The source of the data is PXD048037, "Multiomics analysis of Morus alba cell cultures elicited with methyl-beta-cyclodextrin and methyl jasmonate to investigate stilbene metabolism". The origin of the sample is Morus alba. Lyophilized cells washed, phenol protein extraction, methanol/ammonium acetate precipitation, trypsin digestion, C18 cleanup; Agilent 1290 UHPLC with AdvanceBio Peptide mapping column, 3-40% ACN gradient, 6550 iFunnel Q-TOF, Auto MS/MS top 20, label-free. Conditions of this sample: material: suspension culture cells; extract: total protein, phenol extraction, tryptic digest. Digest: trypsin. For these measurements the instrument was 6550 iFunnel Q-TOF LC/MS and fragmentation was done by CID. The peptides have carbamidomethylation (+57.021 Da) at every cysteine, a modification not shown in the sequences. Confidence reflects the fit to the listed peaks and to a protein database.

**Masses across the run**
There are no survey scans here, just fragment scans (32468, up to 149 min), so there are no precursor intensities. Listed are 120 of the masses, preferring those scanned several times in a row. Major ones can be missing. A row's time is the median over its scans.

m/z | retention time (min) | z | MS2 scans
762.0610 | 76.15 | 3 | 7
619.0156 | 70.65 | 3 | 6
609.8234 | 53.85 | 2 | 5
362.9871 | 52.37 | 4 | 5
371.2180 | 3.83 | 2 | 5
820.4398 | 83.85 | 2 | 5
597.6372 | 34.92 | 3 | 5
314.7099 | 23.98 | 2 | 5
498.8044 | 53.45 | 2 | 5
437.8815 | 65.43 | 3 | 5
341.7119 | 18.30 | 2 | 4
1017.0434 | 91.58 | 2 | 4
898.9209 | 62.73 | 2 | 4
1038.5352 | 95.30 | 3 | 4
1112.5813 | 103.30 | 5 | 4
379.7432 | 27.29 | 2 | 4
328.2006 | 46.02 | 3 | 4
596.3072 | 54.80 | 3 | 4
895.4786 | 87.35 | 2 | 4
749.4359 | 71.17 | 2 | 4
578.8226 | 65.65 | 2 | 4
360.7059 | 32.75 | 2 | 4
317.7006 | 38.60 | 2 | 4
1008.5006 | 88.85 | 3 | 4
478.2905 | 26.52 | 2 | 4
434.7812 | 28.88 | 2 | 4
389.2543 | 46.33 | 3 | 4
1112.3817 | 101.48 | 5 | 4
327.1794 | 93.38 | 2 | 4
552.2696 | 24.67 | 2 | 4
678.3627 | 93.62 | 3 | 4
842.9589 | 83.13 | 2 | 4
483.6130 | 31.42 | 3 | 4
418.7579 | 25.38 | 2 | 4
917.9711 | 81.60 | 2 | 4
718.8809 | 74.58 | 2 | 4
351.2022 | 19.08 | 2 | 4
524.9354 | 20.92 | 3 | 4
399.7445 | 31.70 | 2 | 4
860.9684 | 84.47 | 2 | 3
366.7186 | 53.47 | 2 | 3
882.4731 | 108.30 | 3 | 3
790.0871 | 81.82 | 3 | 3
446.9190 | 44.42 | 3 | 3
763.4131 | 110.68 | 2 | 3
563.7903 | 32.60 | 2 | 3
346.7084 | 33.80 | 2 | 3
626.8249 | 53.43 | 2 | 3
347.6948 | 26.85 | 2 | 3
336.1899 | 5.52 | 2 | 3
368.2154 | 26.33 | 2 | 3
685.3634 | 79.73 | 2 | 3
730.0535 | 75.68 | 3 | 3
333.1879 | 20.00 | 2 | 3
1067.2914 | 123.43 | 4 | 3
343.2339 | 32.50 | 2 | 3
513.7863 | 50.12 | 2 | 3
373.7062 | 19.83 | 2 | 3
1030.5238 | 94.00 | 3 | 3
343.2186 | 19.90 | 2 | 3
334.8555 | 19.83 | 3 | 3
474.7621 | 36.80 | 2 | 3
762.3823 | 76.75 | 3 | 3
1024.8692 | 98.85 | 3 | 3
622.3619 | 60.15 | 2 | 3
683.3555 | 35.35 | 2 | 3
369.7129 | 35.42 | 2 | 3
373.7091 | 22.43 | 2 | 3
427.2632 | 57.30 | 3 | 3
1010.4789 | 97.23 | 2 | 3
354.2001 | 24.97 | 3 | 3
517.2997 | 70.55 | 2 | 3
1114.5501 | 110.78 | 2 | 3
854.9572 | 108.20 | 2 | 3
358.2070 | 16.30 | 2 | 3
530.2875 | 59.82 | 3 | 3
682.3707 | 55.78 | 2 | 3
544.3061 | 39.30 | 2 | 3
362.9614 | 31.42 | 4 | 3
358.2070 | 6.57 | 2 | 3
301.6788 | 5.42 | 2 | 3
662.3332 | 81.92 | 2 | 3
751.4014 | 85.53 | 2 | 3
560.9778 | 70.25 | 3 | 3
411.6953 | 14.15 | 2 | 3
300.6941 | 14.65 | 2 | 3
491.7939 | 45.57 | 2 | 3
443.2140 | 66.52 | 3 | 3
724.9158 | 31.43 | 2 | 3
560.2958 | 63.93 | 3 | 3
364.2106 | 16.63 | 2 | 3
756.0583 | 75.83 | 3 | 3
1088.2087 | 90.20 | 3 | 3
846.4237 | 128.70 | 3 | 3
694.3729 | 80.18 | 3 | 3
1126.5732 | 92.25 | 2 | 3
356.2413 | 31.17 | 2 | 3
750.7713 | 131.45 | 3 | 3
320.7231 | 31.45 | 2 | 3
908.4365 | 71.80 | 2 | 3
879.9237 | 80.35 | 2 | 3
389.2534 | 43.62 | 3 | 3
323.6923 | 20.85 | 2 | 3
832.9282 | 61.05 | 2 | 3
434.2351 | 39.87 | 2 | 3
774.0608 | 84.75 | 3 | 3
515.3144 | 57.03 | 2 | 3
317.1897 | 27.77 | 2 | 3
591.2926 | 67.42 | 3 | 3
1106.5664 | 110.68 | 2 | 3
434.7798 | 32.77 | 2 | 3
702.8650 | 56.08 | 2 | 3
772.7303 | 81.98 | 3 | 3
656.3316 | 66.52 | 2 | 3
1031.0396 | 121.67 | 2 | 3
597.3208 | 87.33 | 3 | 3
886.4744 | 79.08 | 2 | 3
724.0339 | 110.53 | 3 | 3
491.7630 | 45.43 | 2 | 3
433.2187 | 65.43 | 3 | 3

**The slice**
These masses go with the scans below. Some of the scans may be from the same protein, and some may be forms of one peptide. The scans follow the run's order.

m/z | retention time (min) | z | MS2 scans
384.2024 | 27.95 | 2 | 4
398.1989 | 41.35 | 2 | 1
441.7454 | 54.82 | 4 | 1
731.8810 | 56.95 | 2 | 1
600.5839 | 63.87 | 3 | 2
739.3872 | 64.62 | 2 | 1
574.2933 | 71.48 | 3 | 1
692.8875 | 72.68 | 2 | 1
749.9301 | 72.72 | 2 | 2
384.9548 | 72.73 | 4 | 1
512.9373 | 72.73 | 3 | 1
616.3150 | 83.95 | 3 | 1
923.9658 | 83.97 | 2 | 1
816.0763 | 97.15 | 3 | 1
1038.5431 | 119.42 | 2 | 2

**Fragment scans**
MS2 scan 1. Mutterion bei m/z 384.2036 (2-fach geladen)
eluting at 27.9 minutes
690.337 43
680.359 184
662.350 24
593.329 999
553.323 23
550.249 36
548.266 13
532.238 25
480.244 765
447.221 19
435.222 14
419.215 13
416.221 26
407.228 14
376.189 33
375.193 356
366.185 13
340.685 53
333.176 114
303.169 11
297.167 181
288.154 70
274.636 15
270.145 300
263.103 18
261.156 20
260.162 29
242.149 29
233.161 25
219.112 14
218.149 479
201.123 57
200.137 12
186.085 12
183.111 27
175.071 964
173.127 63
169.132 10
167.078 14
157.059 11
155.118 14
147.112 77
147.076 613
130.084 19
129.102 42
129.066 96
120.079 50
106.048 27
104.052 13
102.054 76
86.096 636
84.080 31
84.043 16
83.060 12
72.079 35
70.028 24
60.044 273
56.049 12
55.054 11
Sequence: SSIFDAK
Probability: 90%
Also possible: n/a
From: Glyceraldehyde-3-phosphate dehydrogenase (L484_006727, W9RTC6, Morus notabilis)
Peak annotations:
| m/z | ion |
|---|---|
| 60.044 | a1 |
| 84.080 | immonium K-NH3 |
| 86.096 | immonium L/I |
| 120.079 | immonium F |
| 129.102 | y1-H2O |
| 130.084 | y1-NH3 |
| 147.076 | a2 |
| 147.112 | y1 |
| 157.059 | b2-H2O |
| 175.071 | b2 |
| 200.137 | y2-H2O |
| 201.123 | y2-NH3 |
| 218.149 | y2 |
| 260.162 | a3 |
| 263.103 | internal-FD |
| 270.145 | b3-H2O |
| 288.154 | b3 |
| 297.167 | y5(2+) |
| 333.176 | y3 |
| 340.685 | y6(2+) |
| 375.193 | precursor-H2O(2+) |
| 376.189 | internal-IFD |
| 407.228 | a4 |
| 435.222 | b4 |
| 447.221 | internal-IFDA |
| 480.244 | y4 |
| 532.238 | b5-H2O |
| 550.249 | b5 |
| 593.329 | y5 |
| 662.350 | y6-H2O |
| 680.359 | y6 |

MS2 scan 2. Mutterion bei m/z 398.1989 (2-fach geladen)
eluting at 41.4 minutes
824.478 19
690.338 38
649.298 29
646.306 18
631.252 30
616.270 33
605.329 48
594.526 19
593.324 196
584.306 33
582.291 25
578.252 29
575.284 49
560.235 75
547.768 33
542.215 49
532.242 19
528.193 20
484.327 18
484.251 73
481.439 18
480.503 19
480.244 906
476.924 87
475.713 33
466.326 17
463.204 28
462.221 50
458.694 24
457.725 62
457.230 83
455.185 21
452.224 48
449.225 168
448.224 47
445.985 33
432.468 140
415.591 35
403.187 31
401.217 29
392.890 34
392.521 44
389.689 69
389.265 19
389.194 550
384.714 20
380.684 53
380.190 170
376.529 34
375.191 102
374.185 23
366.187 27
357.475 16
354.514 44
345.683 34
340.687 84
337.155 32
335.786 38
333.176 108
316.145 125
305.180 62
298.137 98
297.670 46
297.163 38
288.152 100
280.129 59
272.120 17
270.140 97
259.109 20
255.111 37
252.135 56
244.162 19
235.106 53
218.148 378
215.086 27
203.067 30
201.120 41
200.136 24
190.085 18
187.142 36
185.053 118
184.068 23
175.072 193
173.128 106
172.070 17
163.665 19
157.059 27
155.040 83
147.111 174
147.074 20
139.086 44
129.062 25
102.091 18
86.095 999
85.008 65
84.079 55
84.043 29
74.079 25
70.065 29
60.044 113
Compared with scan 1, this peptide measures about 27.99 Da heavier. Recurring here: that scan's y1, y2, y3, y4, y5, y5(2+) and y6(2+). Moved by the same mass: scan 1's b2 to 203.067, b3 to 316.145, b5 to 578.252.
Sequence: (fo)-SSIFDAK
Probability: 50%
Also possible: SS(fo)IFDAK - 30%; S(fo)SIFDAK - 10%
From: Glyceraldehyde-3-phosphate dehydrogenase (L484_006727, W9RTC6, Morus notabilis)
Peak annotations (first sequence):
| m/z | ion |
|---|---|
| 60.044 | immonium S |
| 84.079 | immonium K-NH3 |
| 86.095 | immonium L/I |
| 147.111 | y1 |
| 175.072 | a2 |
| 185.053 | b2-H2O |
| 201.120 | y2-NH3 |
| 203.067 | b2 |
| 218.148 | y2 |
| 288.152 | a3 |
| 297.163 | y5(2+) |
| 298.137 | b3-H2O |
| 316.145 | b3 |
| 333.176 | y3 |
| 340.687 | y6(2+) |
| 389.194 | precursor-H2O(2+) |
| 389.689 | precursor-NH3(2+) |
| 480.244 | y4 |
| 560.235 | b5-H2O |
| 578.252 | b5 |
| 593.324 | y5 |

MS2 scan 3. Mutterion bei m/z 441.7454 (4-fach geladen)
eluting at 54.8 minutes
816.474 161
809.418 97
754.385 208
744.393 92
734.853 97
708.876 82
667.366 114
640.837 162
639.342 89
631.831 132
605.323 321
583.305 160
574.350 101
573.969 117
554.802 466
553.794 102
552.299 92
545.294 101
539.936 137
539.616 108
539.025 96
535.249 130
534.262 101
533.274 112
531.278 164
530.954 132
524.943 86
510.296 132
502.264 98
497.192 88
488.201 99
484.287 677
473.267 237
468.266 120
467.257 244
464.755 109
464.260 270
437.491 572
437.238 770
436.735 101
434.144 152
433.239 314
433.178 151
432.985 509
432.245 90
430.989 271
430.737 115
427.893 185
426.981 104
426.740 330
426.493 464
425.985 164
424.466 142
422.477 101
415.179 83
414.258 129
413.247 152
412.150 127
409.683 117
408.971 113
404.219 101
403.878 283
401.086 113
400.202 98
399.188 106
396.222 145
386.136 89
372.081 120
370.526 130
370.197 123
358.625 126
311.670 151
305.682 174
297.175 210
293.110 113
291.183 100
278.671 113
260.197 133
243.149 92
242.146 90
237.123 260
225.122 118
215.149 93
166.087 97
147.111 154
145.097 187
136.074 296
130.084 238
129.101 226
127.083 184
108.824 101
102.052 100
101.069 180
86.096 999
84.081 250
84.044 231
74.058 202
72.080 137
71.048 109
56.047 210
Sequence: IQK(carb)AATYEEIKDAIK
Probability: 90%
Also possible: n/a
From: Glyceraldehyde-3-phosphate dehydrogenase (L484_006727, W9RTC6, Morus notabilis)
Peak annotations:
| m/z | ion |
|---|---|
| 74.058 | y1(2+) |
| 84.044 | immonium E-H2O |
| 84.081 | immonium K-NH3 |
| 86.096 | immonium L/I |
| 101.069 | immonium Q |
| 129.101 | y1-H2O |
| 130.084 | y1-NH3 |
| 136.074 | immonium Y |
| 147.111 | y1 |
| 225.122 | b2-NH3 |
| 242.146 | b2 |
| 260.197 | y2 |
| 278.671 | y5-H2O(2+) |
| 293.110 | internal-YE |
| 370.197 | y9(3+) |
| 396.222 | b3-NH3 |
| 403.878 | y10(3+) |
| 413.247 | b3 |
| 437.238 | precursor-H2O(4+) |
| 437.491 | precursor-NH3(4+) |
| 464.260 | y8-H2O(2+) |
| 464.755 | y8-NH3(2+) |
| 467.257 | b4-NH3 |
| 473.267 | y8(2+) |
| 484.287 | b4 |
| 502.264 | b13(3+) |
| 554.802 | y9(2+) |
| 574.350 | y5 |
| 605.323 | y10(2+) |
| 631.831 | y11-H2O(2+) |
| 639.342 | b6-NH3 |
| 640.837 | y11(2+) |
| 667.366 | y12-H2O(2+) |
| 809.418 | b14(2+) |
| 816.474 | y7 |

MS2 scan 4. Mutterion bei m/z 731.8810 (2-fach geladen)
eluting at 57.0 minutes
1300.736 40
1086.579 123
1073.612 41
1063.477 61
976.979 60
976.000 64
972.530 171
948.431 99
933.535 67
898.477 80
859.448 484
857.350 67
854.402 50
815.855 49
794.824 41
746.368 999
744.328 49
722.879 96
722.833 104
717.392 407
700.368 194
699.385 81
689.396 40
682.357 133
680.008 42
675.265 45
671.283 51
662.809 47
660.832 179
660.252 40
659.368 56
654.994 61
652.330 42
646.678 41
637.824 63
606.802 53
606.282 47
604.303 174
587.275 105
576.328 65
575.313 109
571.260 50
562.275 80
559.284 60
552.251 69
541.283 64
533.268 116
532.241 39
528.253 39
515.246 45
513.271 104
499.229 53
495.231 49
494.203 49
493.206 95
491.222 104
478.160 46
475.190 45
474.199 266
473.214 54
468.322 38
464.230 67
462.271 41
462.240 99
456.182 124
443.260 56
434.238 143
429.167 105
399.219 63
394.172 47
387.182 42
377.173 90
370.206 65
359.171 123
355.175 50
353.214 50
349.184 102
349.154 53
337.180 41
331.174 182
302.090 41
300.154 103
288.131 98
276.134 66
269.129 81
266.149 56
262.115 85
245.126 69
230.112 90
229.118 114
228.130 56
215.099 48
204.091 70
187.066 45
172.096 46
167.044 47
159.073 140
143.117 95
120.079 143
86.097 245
Sequence: AASFNIIPSS(fo)TGAAK
Probability: 50%
Also possible: AASFNIIPSST(fo)GAAK - 25%; AASFNIIPS(fo)STGAAK - 5%
From: Glyceraldehyde-3-phosphate dehydrogenase (L484_006727, W9RTC6, Morus notabilis), if the peptide is right
Peak annotations (first sequence):
| m/z | ion |
|---|---|
| 86.097 | immonium L/I |
| 120.079 | immonium F |
| 230.112 | b3 |
| 262.115 | internal-FN |
| 349.184 | a4 |
| 359.171 | b4-H2O |
| 377.173 | b4 |
| 473.214 | b5-H2O |
| 474.199 | b5-NH3 |
| 491.222 | b5 |
| 562.275 | y6 |
| 587.275 | b6-NH3 |
| 604.303 | b6 |
| 652.330 | y13-NH3(2+) |
| 660.832 | y13(2+) |
| 689.396 | a7 |
| 699.385 | b7-H2O |
| 700.368 | b7-NH3 |
| 717.392 | b7 |
| 722.879 | precursor-H2O(2+) |
| 746.368 | y8 |
| 859.448 | y9 |
| 972.530 | y10 |
| 1086.579 | y11 |

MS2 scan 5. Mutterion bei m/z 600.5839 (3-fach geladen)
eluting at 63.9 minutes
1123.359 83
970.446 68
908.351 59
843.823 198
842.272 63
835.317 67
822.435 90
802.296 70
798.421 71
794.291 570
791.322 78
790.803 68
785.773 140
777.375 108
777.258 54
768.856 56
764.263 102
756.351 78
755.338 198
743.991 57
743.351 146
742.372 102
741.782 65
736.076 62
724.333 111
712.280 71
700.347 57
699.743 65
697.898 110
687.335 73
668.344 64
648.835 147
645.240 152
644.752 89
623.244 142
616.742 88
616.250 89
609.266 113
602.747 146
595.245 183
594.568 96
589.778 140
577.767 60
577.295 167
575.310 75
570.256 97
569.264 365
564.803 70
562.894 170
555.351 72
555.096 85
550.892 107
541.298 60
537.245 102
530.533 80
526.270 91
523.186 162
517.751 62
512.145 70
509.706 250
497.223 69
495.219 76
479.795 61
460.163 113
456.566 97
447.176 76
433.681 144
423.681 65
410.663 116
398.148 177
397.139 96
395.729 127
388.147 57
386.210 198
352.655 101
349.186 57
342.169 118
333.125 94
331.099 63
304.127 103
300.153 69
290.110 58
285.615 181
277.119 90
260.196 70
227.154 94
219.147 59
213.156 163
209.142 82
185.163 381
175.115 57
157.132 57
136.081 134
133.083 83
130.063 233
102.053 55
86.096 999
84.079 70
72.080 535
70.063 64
Sequence: LVSWYDNEWGYSSR + a calcium ion in place of two protons (+37.947 Da) (site open)
Probability: 40%
Also possible: n/a
From: Glyceraldehyde-3-phosphate dehydrogenase (L484_006727, W9RTC6, Morus notabilis), if the peptide is right
Peak annotations:
| m/z | ion |
|---|---|
| 72.080 | immonium V |
| 86.096 | immonium L/I |
| 102.053 | immonium E |
| 175.115 | y1 |
| 185.163 | a2 |
| 213.156 | b2 |
| 349.186 | y3 |
| 495.219 | y4-NH3 |
| 569.264 | y5 |
| 594.568 | precursor-H2O(3+) |
| 741.782 | y11-H2O(2+) |
| 755.338 | y6 |
| 785.773 | y12-NH3(2+) |
| 794.291 | y12(2+) |
| 802.296 | b6 |
| 835.317 | y13-NH3(2+) |
| 843.823 | y13(2+) |

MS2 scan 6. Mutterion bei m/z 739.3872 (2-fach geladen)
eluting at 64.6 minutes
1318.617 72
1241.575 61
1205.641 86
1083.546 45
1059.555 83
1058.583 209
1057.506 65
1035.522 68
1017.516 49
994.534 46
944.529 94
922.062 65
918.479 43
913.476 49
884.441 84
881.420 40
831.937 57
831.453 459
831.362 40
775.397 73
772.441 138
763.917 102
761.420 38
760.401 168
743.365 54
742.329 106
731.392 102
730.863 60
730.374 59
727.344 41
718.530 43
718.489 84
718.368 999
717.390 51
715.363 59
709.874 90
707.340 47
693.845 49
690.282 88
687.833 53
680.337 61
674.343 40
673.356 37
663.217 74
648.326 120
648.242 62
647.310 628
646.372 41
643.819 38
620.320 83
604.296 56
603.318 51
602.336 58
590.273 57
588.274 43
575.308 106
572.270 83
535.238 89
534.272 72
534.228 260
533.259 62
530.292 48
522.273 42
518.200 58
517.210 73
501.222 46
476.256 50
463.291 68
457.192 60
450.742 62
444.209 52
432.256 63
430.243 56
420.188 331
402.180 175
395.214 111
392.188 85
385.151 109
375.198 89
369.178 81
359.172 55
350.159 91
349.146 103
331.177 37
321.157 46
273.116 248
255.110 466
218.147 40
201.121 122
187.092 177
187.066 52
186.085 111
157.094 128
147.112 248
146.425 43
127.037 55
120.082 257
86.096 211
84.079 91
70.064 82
Sequence: (carb)-AASFNIIPSSTGAAK
Probability: 85%
Also possible: n/a
From: Glyceraldehyde-3-phosphate dehydrogenase (L484_006727, W9RTC6, Morus notabilis)
Peak annotations:
| m/z | ion |
|---|---|
| 70.064 | immonium P |
| 86.096 | immonium L/I |
| 120.082 | immonium F |
| 147.112 | y1 |
| 186.085 | b2 |
| 201.121 | y2-NH3 |
| 218.147 | y2 |
| 255.110 | b3-H2O |
| 273.116 | b3 |
| 349.146 | internal-SFN |
| 375.198 | internal-FNI |
| 392.188 | a4 |
| 402.180 | b4-H2O |
| 420.188 | b4 |
| 517.210 | b5-NH3 |
| 534.228 | b5 |
| 603.318 | y12(2+) |
| 604.296 | y7-NH3 |
| 647.310 | b6 |
| 673.356 | y14-H2O(2+) |
| 718.368 | y8 |
| 730.374 | precursor-H2O(2+) |
| 730.863 | precursor-NH3(2+) |
| 743.365 | b7-NH3 |
| 760.401 | b7 |
| 831.453 | y9 |
| 944.529 | y10 |
| 1058.583 | y11 |
| 1205.641 | y12 |

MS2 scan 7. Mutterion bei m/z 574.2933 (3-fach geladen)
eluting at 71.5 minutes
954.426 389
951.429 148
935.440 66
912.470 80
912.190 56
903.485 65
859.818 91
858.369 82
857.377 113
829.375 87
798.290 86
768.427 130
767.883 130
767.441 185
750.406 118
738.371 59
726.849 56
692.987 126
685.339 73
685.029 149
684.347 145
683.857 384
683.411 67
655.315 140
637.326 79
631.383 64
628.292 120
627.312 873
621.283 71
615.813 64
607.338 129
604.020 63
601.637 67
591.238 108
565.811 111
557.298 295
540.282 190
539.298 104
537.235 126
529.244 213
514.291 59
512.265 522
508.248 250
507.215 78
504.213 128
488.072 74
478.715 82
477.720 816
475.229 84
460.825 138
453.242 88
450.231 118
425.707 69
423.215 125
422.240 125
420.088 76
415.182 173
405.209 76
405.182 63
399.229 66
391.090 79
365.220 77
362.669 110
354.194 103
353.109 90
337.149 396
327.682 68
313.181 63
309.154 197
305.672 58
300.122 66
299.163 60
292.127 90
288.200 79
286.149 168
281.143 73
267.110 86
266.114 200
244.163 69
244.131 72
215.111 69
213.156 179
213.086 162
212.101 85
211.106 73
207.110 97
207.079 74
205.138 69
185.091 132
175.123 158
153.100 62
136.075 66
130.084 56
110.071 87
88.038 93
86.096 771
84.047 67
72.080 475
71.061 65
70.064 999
Sequence: EGPALPVLDHMIEDGK
Probability: 30%
Also possible: n/a
From: Caffeoyl-CoA O-methyltransferase (L484_027504, W9S8U4, Morus notabilis), if the peptide is right
Peak annotations:
| m/z | ion |
|---|---|
| 70.064 | immonium P |
| 72.080 | immonium V |
| 86.096 | immonium L/I |
| 88.038 | immonium D |
| 110.071 | immonium H |
| 130.084 | y1-NH3 |
| 266.114 | b3-H2O |
| 281.143 | y5(2+) |
| 337.149 | b4-H2O |
| 450.231 | b5-H2O |
| 512.265 | y14(3+) |
| 529.244 | y9(2+) |
| 627.312 | y11(2+) |
| 637.326 | b12(2+) |
| 767.883 | y14(2+) |
| 829.375 | y7 |

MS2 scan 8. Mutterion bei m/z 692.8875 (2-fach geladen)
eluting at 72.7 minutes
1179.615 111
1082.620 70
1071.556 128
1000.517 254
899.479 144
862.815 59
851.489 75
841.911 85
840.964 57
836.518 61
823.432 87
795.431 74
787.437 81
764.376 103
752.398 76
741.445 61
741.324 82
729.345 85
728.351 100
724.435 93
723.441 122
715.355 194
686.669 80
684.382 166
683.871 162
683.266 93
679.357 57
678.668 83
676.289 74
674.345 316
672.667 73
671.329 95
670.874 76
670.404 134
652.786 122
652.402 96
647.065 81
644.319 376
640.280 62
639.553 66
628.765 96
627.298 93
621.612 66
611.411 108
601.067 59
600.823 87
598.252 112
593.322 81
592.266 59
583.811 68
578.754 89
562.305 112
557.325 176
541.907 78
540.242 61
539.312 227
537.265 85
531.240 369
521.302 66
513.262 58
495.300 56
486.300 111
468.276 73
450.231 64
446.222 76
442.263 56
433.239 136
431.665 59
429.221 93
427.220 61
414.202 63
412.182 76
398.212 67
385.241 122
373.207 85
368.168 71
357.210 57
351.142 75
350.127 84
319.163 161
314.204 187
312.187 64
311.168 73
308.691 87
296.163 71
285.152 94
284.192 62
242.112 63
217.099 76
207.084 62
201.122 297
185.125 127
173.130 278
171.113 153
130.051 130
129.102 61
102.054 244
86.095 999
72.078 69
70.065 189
Sequence: SLLATALALPDDGK
Probability: 99%
Also possible: n/a
From: Caffeoyl-CoA O-methyltransferase (L484_027504, W9S8U4, Morus notabilis)
Peak annotations:
| m/z | ion |
|---|---|
| 70.065 | immonium P |
| 86.095 | immonium L/I |
| 129.102 | y1-H2O |
| 173.130 | a2 |
| 185.125 | internal-LA |
| 201.122 | b2 |
| 314.204 | b3 |
| 319.163 | y3 |
| 357.210 | internal-LATA |
| 385.241 | b4 |
| 468.276 | b5-H2O |
| 531.240 | y5 |
| 539.312 | b6-H2O |
| 557.325 | b6 |
| 583.811 | y12-H2O(2+) |
| 627.298 | y6-NH3 |
| 644.319 | y6 |
| 652.402 | b7-H2O |
| 670.404 | b7 |
| 683.871 | precursor-H2O(2+) |
| 715.355 | y7 |
| 723.441 | b8-H2O |
| 741.445 | b8 |
| 836.518 | b9-H2O |
| 899.479 | y9 |
| 1000.517 | y10 |
| 1071.556 | y11 |

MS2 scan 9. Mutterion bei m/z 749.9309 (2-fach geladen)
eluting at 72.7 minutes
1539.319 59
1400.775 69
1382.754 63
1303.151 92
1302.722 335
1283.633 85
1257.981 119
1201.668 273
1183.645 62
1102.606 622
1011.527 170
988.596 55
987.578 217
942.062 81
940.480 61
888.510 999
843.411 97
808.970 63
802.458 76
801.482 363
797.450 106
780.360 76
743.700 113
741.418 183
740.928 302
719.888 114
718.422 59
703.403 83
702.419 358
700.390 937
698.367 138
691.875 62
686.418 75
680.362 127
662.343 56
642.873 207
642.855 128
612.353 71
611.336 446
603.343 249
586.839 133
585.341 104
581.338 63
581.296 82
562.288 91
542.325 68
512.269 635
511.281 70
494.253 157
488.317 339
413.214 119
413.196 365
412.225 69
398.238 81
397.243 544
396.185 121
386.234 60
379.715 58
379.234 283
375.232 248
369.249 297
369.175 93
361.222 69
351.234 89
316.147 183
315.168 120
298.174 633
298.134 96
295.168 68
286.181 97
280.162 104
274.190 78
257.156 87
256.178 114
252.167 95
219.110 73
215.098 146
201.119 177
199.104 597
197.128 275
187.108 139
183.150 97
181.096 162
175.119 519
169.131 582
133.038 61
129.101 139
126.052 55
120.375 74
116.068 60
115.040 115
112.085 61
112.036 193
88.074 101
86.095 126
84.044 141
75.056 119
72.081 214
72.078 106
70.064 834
Sequence: VPTVDVSVVDLTVR
Probability: 99%
Also possible: n/a
From: Glyceraldehyde-3-phosphate dehydrogenase (L484_006727, W9RTC6, Morus notabilis)
Peak annotations:
| m/z | ion |
|---|---|
| 70.064 | immonium P |
| 72.081 | immonium V |
| 86.095 | immonium L/I |
| 112.085 | immonium R-NH3 |
| 169.131 | a2 |
| 175.119 | y1 |
| 187.108 | internal-VS |
| 197.128 | b2 |
| 274.190 | y2 |
| 280.162 | b3-H2O |
| 298.174 | b3 |
| 316.147 | internal-TVD |
| 369.249 | a4 |
| 375.232 | y3 |
| 379.234 | b4-H2O |
| 397.243 | b4 |
| 488.317 | y4 |
| 494.253 | b5-H2O |
| 512.269 | b5 |
| 585.341 | y5-H2O |
| 603.343 | y5 |
| 611.336 | b6 |
| 642.855 | y12-H2O(2+) |
| 680.362 | b7-H2O |
| 691.875 | y13-NH3(2+) |
| 698.367 | b7 |
| 700.390 | y13(2+) |
| 702.419 | y6 |
| 740.928 | precursor-H2O(2+) |
| 741.418 | precursor-NH3(2+) |
| 801.482 | y7 |
| 888.510 | y8 |
| 987.578 | y9 |
| 1011.527 | b10 |
| 1102.606 | y10 |
| 1201.668 | y11 |
| 1302.722 | y12 |
| 1382.754 | y13-NH3 |

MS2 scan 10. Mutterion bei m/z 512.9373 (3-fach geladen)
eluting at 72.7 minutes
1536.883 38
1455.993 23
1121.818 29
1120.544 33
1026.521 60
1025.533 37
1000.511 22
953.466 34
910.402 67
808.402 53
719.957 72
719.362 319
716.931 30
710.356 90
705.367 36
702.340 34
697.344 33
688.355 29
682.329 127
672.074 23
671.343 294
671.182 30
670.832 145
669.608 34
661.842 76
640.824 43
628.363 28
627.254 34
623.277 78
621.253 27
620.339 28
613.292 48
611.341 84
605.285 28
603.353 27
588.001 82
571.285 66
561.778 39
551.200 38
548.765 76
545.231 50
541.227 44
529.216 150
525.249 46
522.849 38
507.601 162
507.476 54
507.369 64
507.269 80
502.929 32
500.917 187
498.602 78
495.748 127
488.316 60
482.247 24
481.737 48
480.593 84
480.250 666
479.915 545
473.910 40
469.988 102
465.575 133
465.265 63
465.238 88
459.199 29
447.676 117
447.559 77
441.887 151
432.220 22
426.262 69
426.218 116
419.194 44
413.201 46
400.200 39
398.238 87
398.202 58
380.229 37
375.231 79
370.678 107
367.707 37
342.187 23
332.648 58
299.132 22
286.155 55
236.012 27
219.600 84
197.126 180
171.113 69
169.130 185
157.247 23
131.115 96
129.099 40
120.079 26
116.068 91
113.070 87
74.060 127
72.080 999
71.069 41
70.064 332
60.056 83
Relative to scan 9, this peptide measures about 37.94 Da heavier. Recurring here: that scan's b2, b6, y3 and y4. Shifted by that mass, divided by the ion's charge: scan 9's y9 to 1025.533, y13(2+) to 719.362.
Sequence: VPTVDVSVVDLTVR plus a calcium ion in place of two protons (+37.947 Da), site not determined
Probability: 90%
Also possible: n/a
From: Glyceraldehyde-3-phosphate dehydrogenase (L484_006727, W9RTC6, Morus notabilis)
Peak annotations:
| m/z | ion |
|---|---|
| 70.064 | immonium P |
| 72.080 | immonium V |
| 74.060 | immonium T |
| 169.130 | a2 |
| 197.126 | b2 |
| 370.678 | y6(2+) |
| 375.231 | y3 |
| 413.201 | internal-PTVD |
| 447.559 | y12(3+) |
| 488.316 | y4 |
| 561.778 | y10-H2O(2+) |
| 611.341 | b6 |
| 623.277 | y5-H2O |
| 661.842 | y12-H2O(2+) |
| 670.832 | y12(2+) |
| 710.356 | y13-H2O(2+) |
| 719.362 | y13(2+) |
| 1025.533 | y9 |

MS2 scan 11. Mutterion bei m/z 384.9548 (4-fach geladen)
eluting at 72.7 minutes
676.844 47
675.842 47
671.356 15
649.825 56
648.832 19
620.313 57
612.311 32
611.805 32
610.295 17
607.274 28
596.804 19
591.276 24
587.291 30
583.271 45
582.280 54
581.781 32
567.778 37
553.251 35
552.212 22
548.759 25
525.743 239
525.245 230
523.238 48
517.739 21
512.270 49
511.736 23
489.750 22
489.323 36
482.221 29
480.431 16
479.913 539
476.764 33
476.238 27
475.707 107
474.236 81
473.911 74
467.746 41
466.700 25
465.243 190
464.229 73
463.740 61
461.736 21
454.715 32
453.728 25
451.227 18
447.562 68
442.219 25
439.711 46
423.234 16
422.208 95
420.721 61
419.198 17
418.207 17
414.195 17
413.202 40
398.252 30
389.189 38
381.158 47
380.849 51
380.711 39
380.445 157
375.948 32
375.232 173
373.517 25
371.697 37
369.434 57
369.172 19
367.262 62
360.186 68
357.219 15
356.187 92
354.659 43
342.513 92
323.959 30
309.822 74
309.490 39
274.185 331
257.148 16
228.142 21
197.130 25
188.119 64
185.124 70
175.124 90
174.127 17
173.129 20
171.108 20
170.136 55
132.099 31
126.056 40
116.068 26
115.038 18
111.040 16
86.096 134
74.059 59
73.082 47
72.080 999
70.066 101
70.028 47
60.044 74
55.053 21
Sequence: unassigned

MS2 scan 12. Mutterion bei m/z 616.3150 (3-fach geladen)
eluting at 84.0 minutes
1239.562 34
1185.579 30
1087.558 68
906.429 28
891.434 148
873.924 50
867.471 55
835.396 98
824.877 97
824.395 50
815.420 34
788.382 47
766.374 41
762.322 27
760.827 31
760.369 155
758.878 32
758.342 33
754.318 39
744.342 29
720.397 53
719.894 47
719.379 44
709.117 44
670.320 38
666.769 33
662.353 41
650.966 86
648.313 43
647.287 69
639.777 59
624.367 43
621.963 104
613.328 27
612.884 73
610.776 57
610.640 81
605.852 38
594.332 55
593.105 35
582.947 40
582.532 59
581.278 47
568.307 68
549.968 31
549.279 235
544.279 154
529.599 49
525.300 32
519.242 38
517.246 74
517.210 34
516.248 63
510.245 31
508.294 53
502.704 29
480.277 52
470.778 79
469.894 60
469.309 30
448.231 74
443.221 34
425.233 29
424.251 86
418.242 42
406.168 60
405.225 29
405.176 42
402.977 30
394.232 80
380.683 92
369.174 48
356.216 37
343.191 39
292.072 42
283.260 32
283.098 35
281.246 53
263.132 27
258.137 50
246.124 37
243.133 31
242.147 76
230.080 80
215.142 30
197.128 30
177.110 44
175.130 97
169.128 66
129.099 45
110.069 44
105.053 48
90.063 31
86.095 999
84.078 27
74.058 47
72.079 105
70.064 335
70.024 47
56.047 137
Sequence: IEICMLPVGDGITLCR
Probability: 99%
Also possible: n/a
From: Caffeoyl-CoA O-methyltransferase (L484_027504, W9S8U4, Morus notabilis)
Peak annotations:
| m/z | ion |
|---|---|
| 70.064 | immonium P |
| 72.079 | immonium V |
| 86.095 | immonium L/I |
| 215.142 | a2 |
| 243.133 | b2 |
| 356.216 | b3 |
| 369.174 | internal-PVGD |
| 448.231 | y3 |
| 516.248 | b4 |
| 544.279 | y10(2+) |
| 549.279 | y4 |
| 610.640 | precursor-NH3(3+) |
| 647.287 | b5 |
| 719.379 | y6 |
| 760.369 | b6 |
| 891.434 | y8 |
| 1087.558 | y10 |

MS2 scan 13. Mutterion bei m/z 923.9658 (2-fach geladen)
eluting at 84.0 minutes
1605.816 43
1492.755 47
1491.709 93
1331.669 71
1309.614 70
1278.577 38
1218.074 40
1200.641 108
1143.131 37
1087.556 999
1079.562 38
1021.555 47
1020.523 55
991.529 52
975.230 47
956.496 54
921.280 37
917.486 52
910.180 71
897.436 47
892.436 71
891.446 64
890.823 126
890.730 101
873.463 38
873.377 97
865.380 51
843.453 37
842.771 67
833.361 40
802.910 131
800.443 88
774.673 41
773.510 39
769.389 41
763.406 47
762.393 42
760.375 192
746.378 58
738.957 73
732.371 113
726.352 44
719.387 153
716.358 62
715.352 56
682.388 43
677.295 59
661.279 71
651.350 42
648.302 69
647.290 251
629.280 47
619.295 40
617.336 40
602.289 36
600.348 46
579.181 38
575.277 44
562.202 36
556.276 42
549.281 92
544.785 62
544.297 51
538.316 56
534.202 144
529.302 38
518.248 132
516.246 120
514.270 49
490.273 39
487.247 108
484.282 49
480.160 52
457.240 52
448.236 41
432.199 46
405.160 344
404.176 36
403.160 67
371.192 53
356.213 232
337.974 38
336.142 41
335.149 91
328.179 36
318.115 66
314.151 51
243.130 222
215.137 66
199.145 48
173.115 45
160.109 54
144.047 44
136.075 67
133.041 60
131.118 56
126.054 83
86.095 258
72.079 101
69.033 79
Same neutral mass as scan 12, in a different charge state and at about the same time. Shared peaks include that scan's b4, b5, b6, y3, y4, y6, y8 and y10.
Sequence: IEICMLPVGDGITLCR
Probability: 99%
Also possible: n/a
From: Caffeoyl-CoA O-methyltransferase (L484_027504, W9S8U4, Morus notabilis)
Peak annotations:
| m/z | ion |
|---|---|
| 72.079 | immonium V |
| 86.095 | immonium L/I |
| 133.041 | immonium C(cam) |
| 215.137 | a2 |
| 243.130 | b2 |
| 335.149 | y2 |
| 356.213 | b3 |
| 405.160 | internal-ICM |
| 448.236 | y3 |
| 487.247 | y9-NH3(2+) |
| 516.246 | b4 |
| 518.248 | internal-ICML |
| 534.202 | internal-EICM |
| 549.281 | y4 |
| 619.295 | a5 |
| 629.280 | b5-H2O |
| 647.290 | b5 |
| 719.387 | y6 |
| 760.375 | b6 |
| 802.910 | y14(2+) |
| 891.446 | y8 |
| 956.496 | b8 |
| 1087.556 | y10 |
| 1200.641 | y11 |
| 1331.669 | y12 |
| 1491.709 | y13 |

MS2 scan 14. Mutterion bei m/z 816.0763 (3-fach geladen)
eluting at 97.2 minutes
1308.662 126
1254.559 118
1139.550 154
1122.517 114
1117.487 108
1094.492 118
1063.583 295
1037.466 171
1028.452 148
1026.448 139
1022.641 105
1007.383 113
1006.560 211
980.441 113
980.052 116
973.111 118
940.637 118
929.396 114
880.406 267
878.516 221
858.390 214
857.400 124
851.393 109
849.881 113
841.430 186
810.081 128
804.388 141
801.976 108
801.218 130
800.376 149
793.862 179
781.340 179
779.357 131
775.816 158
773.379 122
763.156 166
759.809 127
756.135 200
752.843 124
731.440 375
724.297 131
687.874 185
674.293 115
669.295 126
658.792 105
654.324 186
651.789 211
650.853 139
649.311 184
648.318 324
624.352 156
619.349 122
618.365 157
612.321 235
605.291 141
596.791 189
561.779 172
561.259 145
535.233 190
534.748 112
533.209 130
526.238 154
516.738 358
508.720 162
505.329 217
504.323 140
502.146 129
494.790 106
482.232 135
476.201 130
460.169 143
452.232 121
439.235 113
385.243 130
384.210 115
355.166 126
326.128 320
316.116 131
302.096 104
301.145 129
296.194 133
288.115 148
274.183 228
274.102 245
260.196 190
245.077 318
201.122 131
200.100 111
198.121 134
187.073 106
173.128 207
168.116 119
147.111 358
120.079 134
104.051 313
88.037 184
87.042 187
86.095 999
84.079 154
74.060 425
Sequence: HPWNIMTTSADEGQFLNMLLK
Probability: 90%
Also possible: n/a
From: Caffeoyl-CoA O-methyltransferase (L484_027504, W9S8U4, Morus notabilis)
Peak annotations:
| m/z | ion |
|---|---|
| 74.060 | y1(2+) |
| 84.079 | immonium K-NH3 |
| 86.095 | immonium L/I |
| 88.037 | immonium D |
| 104.051 | immonium M |
| 120.079 | immonium F |
| 147.111 | y1 |
| 260.196 | y2 |
| 274.102 | internal-SAD |
| 302.096 | internal-DEG |
| 482.232 | b8-H2O(2+) |
| 504.323 | y4 |
| 526.238 | b9-NH3(2+) |
| 534.748 | b9(2+) |
| 535.233 | b4 |
| 561.259 | b10-H2O(2+) |
| 618.365 | y5 |
| 648.318 | b5 |
| 654.324 | y11(2+) |
| 731.440 | y6 |
| 779.357 | b6 |
| 849.881 | b15-NH3(2+) |
| 858.390 | b15(2+) |
| 878.516 | y7 |
| 880.406 | b7 |
| 1006.560 | y8 |
| 1028.452 | b18-H2O(2+) |
| 1037.466 | b18(2+) |
| 1063.583 | y9 |
| 1122.517 | b10-NH3 |
| 1139.550 | b10 |
| 1254.559 | b11 |

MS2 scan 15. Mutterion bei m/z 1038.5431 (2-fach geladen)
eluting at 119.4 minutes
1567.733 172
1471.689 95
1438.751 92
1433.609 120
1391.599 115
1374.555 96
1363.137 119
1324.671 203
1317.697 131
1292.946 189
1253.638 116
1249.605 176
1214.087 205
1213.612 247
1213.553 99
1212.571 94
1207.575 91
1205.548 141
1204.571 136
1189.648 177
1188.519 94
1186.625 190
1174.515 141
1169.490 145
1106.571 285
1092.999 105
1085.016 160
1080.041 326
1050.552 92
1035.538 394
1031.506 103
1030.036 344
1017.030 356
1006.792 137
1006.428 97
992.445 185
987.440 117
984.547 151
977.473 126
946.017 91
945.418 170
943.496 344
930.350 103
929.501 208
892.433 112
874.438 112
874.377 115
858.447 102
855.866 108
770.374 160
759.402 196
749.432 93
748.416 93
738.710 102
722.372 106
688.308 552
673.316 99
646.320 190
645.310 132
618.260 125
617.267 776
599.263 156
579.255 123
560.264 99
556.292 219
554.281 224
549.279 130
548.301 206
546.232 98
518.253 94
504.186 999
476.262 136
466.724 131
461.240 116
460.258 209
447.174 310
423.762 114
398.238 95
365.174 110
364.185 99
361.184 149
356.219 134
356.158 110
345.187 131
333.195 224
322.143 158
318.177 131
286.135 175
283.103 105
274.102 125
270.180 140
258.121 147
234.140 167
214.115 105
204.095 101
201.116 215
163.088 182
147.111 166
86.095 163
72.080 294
Sequence: (carb)-FGIVEGLMTTVHSITATQK
Probability: 90%
Also possible: n/a
From: Glyceraldehyde-3-phosphate dehydrogenase (L484_006727, W9RTC6, Morus notabilis)
Peak annotations:
| m/z | ion |
|---|---|
| 72.080 | immonium V |
| 86.095 | immonium L/I |
| 147.111 | y1 |
| 163.088 | a1 |
| 333.195 | a3 |
| 361.184 | b3 |
| 460.258 | b4 |
| 548.301 | y5 |
| 646.320 | b6 |
| 748.416 | y7 |
| 759.402 | b7 |
| 858.447 | y16(2+) |
| 943.496 | y18(2+) |
| 984.547 | y9 |
| 1030.036 | precursor-NH3(2+) |
| 1186.625 | y11 |
| 1317.697 | y12 |

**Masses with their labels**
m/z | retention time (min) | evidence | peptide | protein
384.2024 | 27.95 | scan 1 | SSIFDAK | Glyceraldehyde-3-phosphate dehydrogenase (W9RTC6)
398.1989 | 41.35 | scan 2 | (fo)-SSIFDAK (site uncertain) | Glyceraldehyde-3-phosphate dehydrogenase (W9RTC6)
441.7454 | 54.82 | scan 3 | IQK(carb)AATYEEIKDAIK | Glyceraldehyde-3-phosphate dehydrogenase (W9RTC6)
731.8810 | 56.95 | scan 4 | AASFNIIPSS(fo)TGAAK (only a guess) | Glyceraldehyde-3-phosphate dehydrogenase (W9RTC6), if the peptide is right
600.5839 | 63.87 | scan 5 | LVSWYDNEWGYSSR plus a calcium ion in place of two protons (+37.947 Da), site not determined (only a guess) | Glyceraldehyde-3-phosphate dehydrogenase (W9RTC6), if the peptide is right
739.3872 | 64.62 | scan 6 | (carb)-AASFNIIPSSTGAAK | Glyceraldehyde-3-phosphate dehydrogenase (W9RTC6)
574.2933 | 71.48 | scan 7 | EGPALPVLDHMIEDGK (only a guess) | Caffeoyl-CoA O-methyltransferase (W9S8U4), if the peptide is right
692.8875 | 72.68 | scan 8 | SLLATALALPDDGK | Caffeoyl-CoA O-methyltransferase (W9S8U4)
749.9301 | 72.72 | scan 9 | VPTVDVSVVDLTVR | Glyceraldehyde-3-phosphate dehydrogenase (W9RTC6)
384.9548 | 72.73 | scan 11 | unlabelled | -
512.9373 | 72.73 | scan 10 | VPTVDVSVVDLTVR + a calcium ion in place of two protons (+37.947 Da) (site open) | Glyceraldehyde-3-phosphate dehydrogenase (W9RTC6)
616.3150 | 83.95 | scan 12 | IEICMLPVGDGITLCR | Caffeoyl-CoA O-methyltransferase (W9S8U4)
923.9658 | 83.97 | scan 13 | IEICMLPVGDGITLCR | Caffeoyl-CoA O-methyltransferase (W9S8U4)
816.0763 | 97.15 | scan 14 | HPWNIMTTSADEGQFLNMLLK | Caffeoyl-CoA O-methyltransferase (W9S8U4)
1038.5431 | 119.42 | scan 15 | (carb)-FGIVEGLMTTVHSITATQK | Glyceraldehyde-3-phosphate dehydrogenase (W9RTC6)

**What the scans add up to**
- Scans 1, 2, 3, 6, 9, 10 and 15: 5 peptides of Glyceraldehyde-3-phosphate dehydrogenase (L484_006727, W9RTC6, Morus notabilis). These scans cover residues 173-191, 206-220, 240-268 and 297-303 of its 341 residues. Scans 4 and 5 may belong here too.
- Scans 8, 12, 13 and 14: 3 peptides of Caffeoyl-CoA O-methyltransferase (L484_027504, W9S8U4, Morus notabilis). These scans cover residues 56-76, 93-106 and 229-244 of its 247 residues. Scan 7 may belong here too.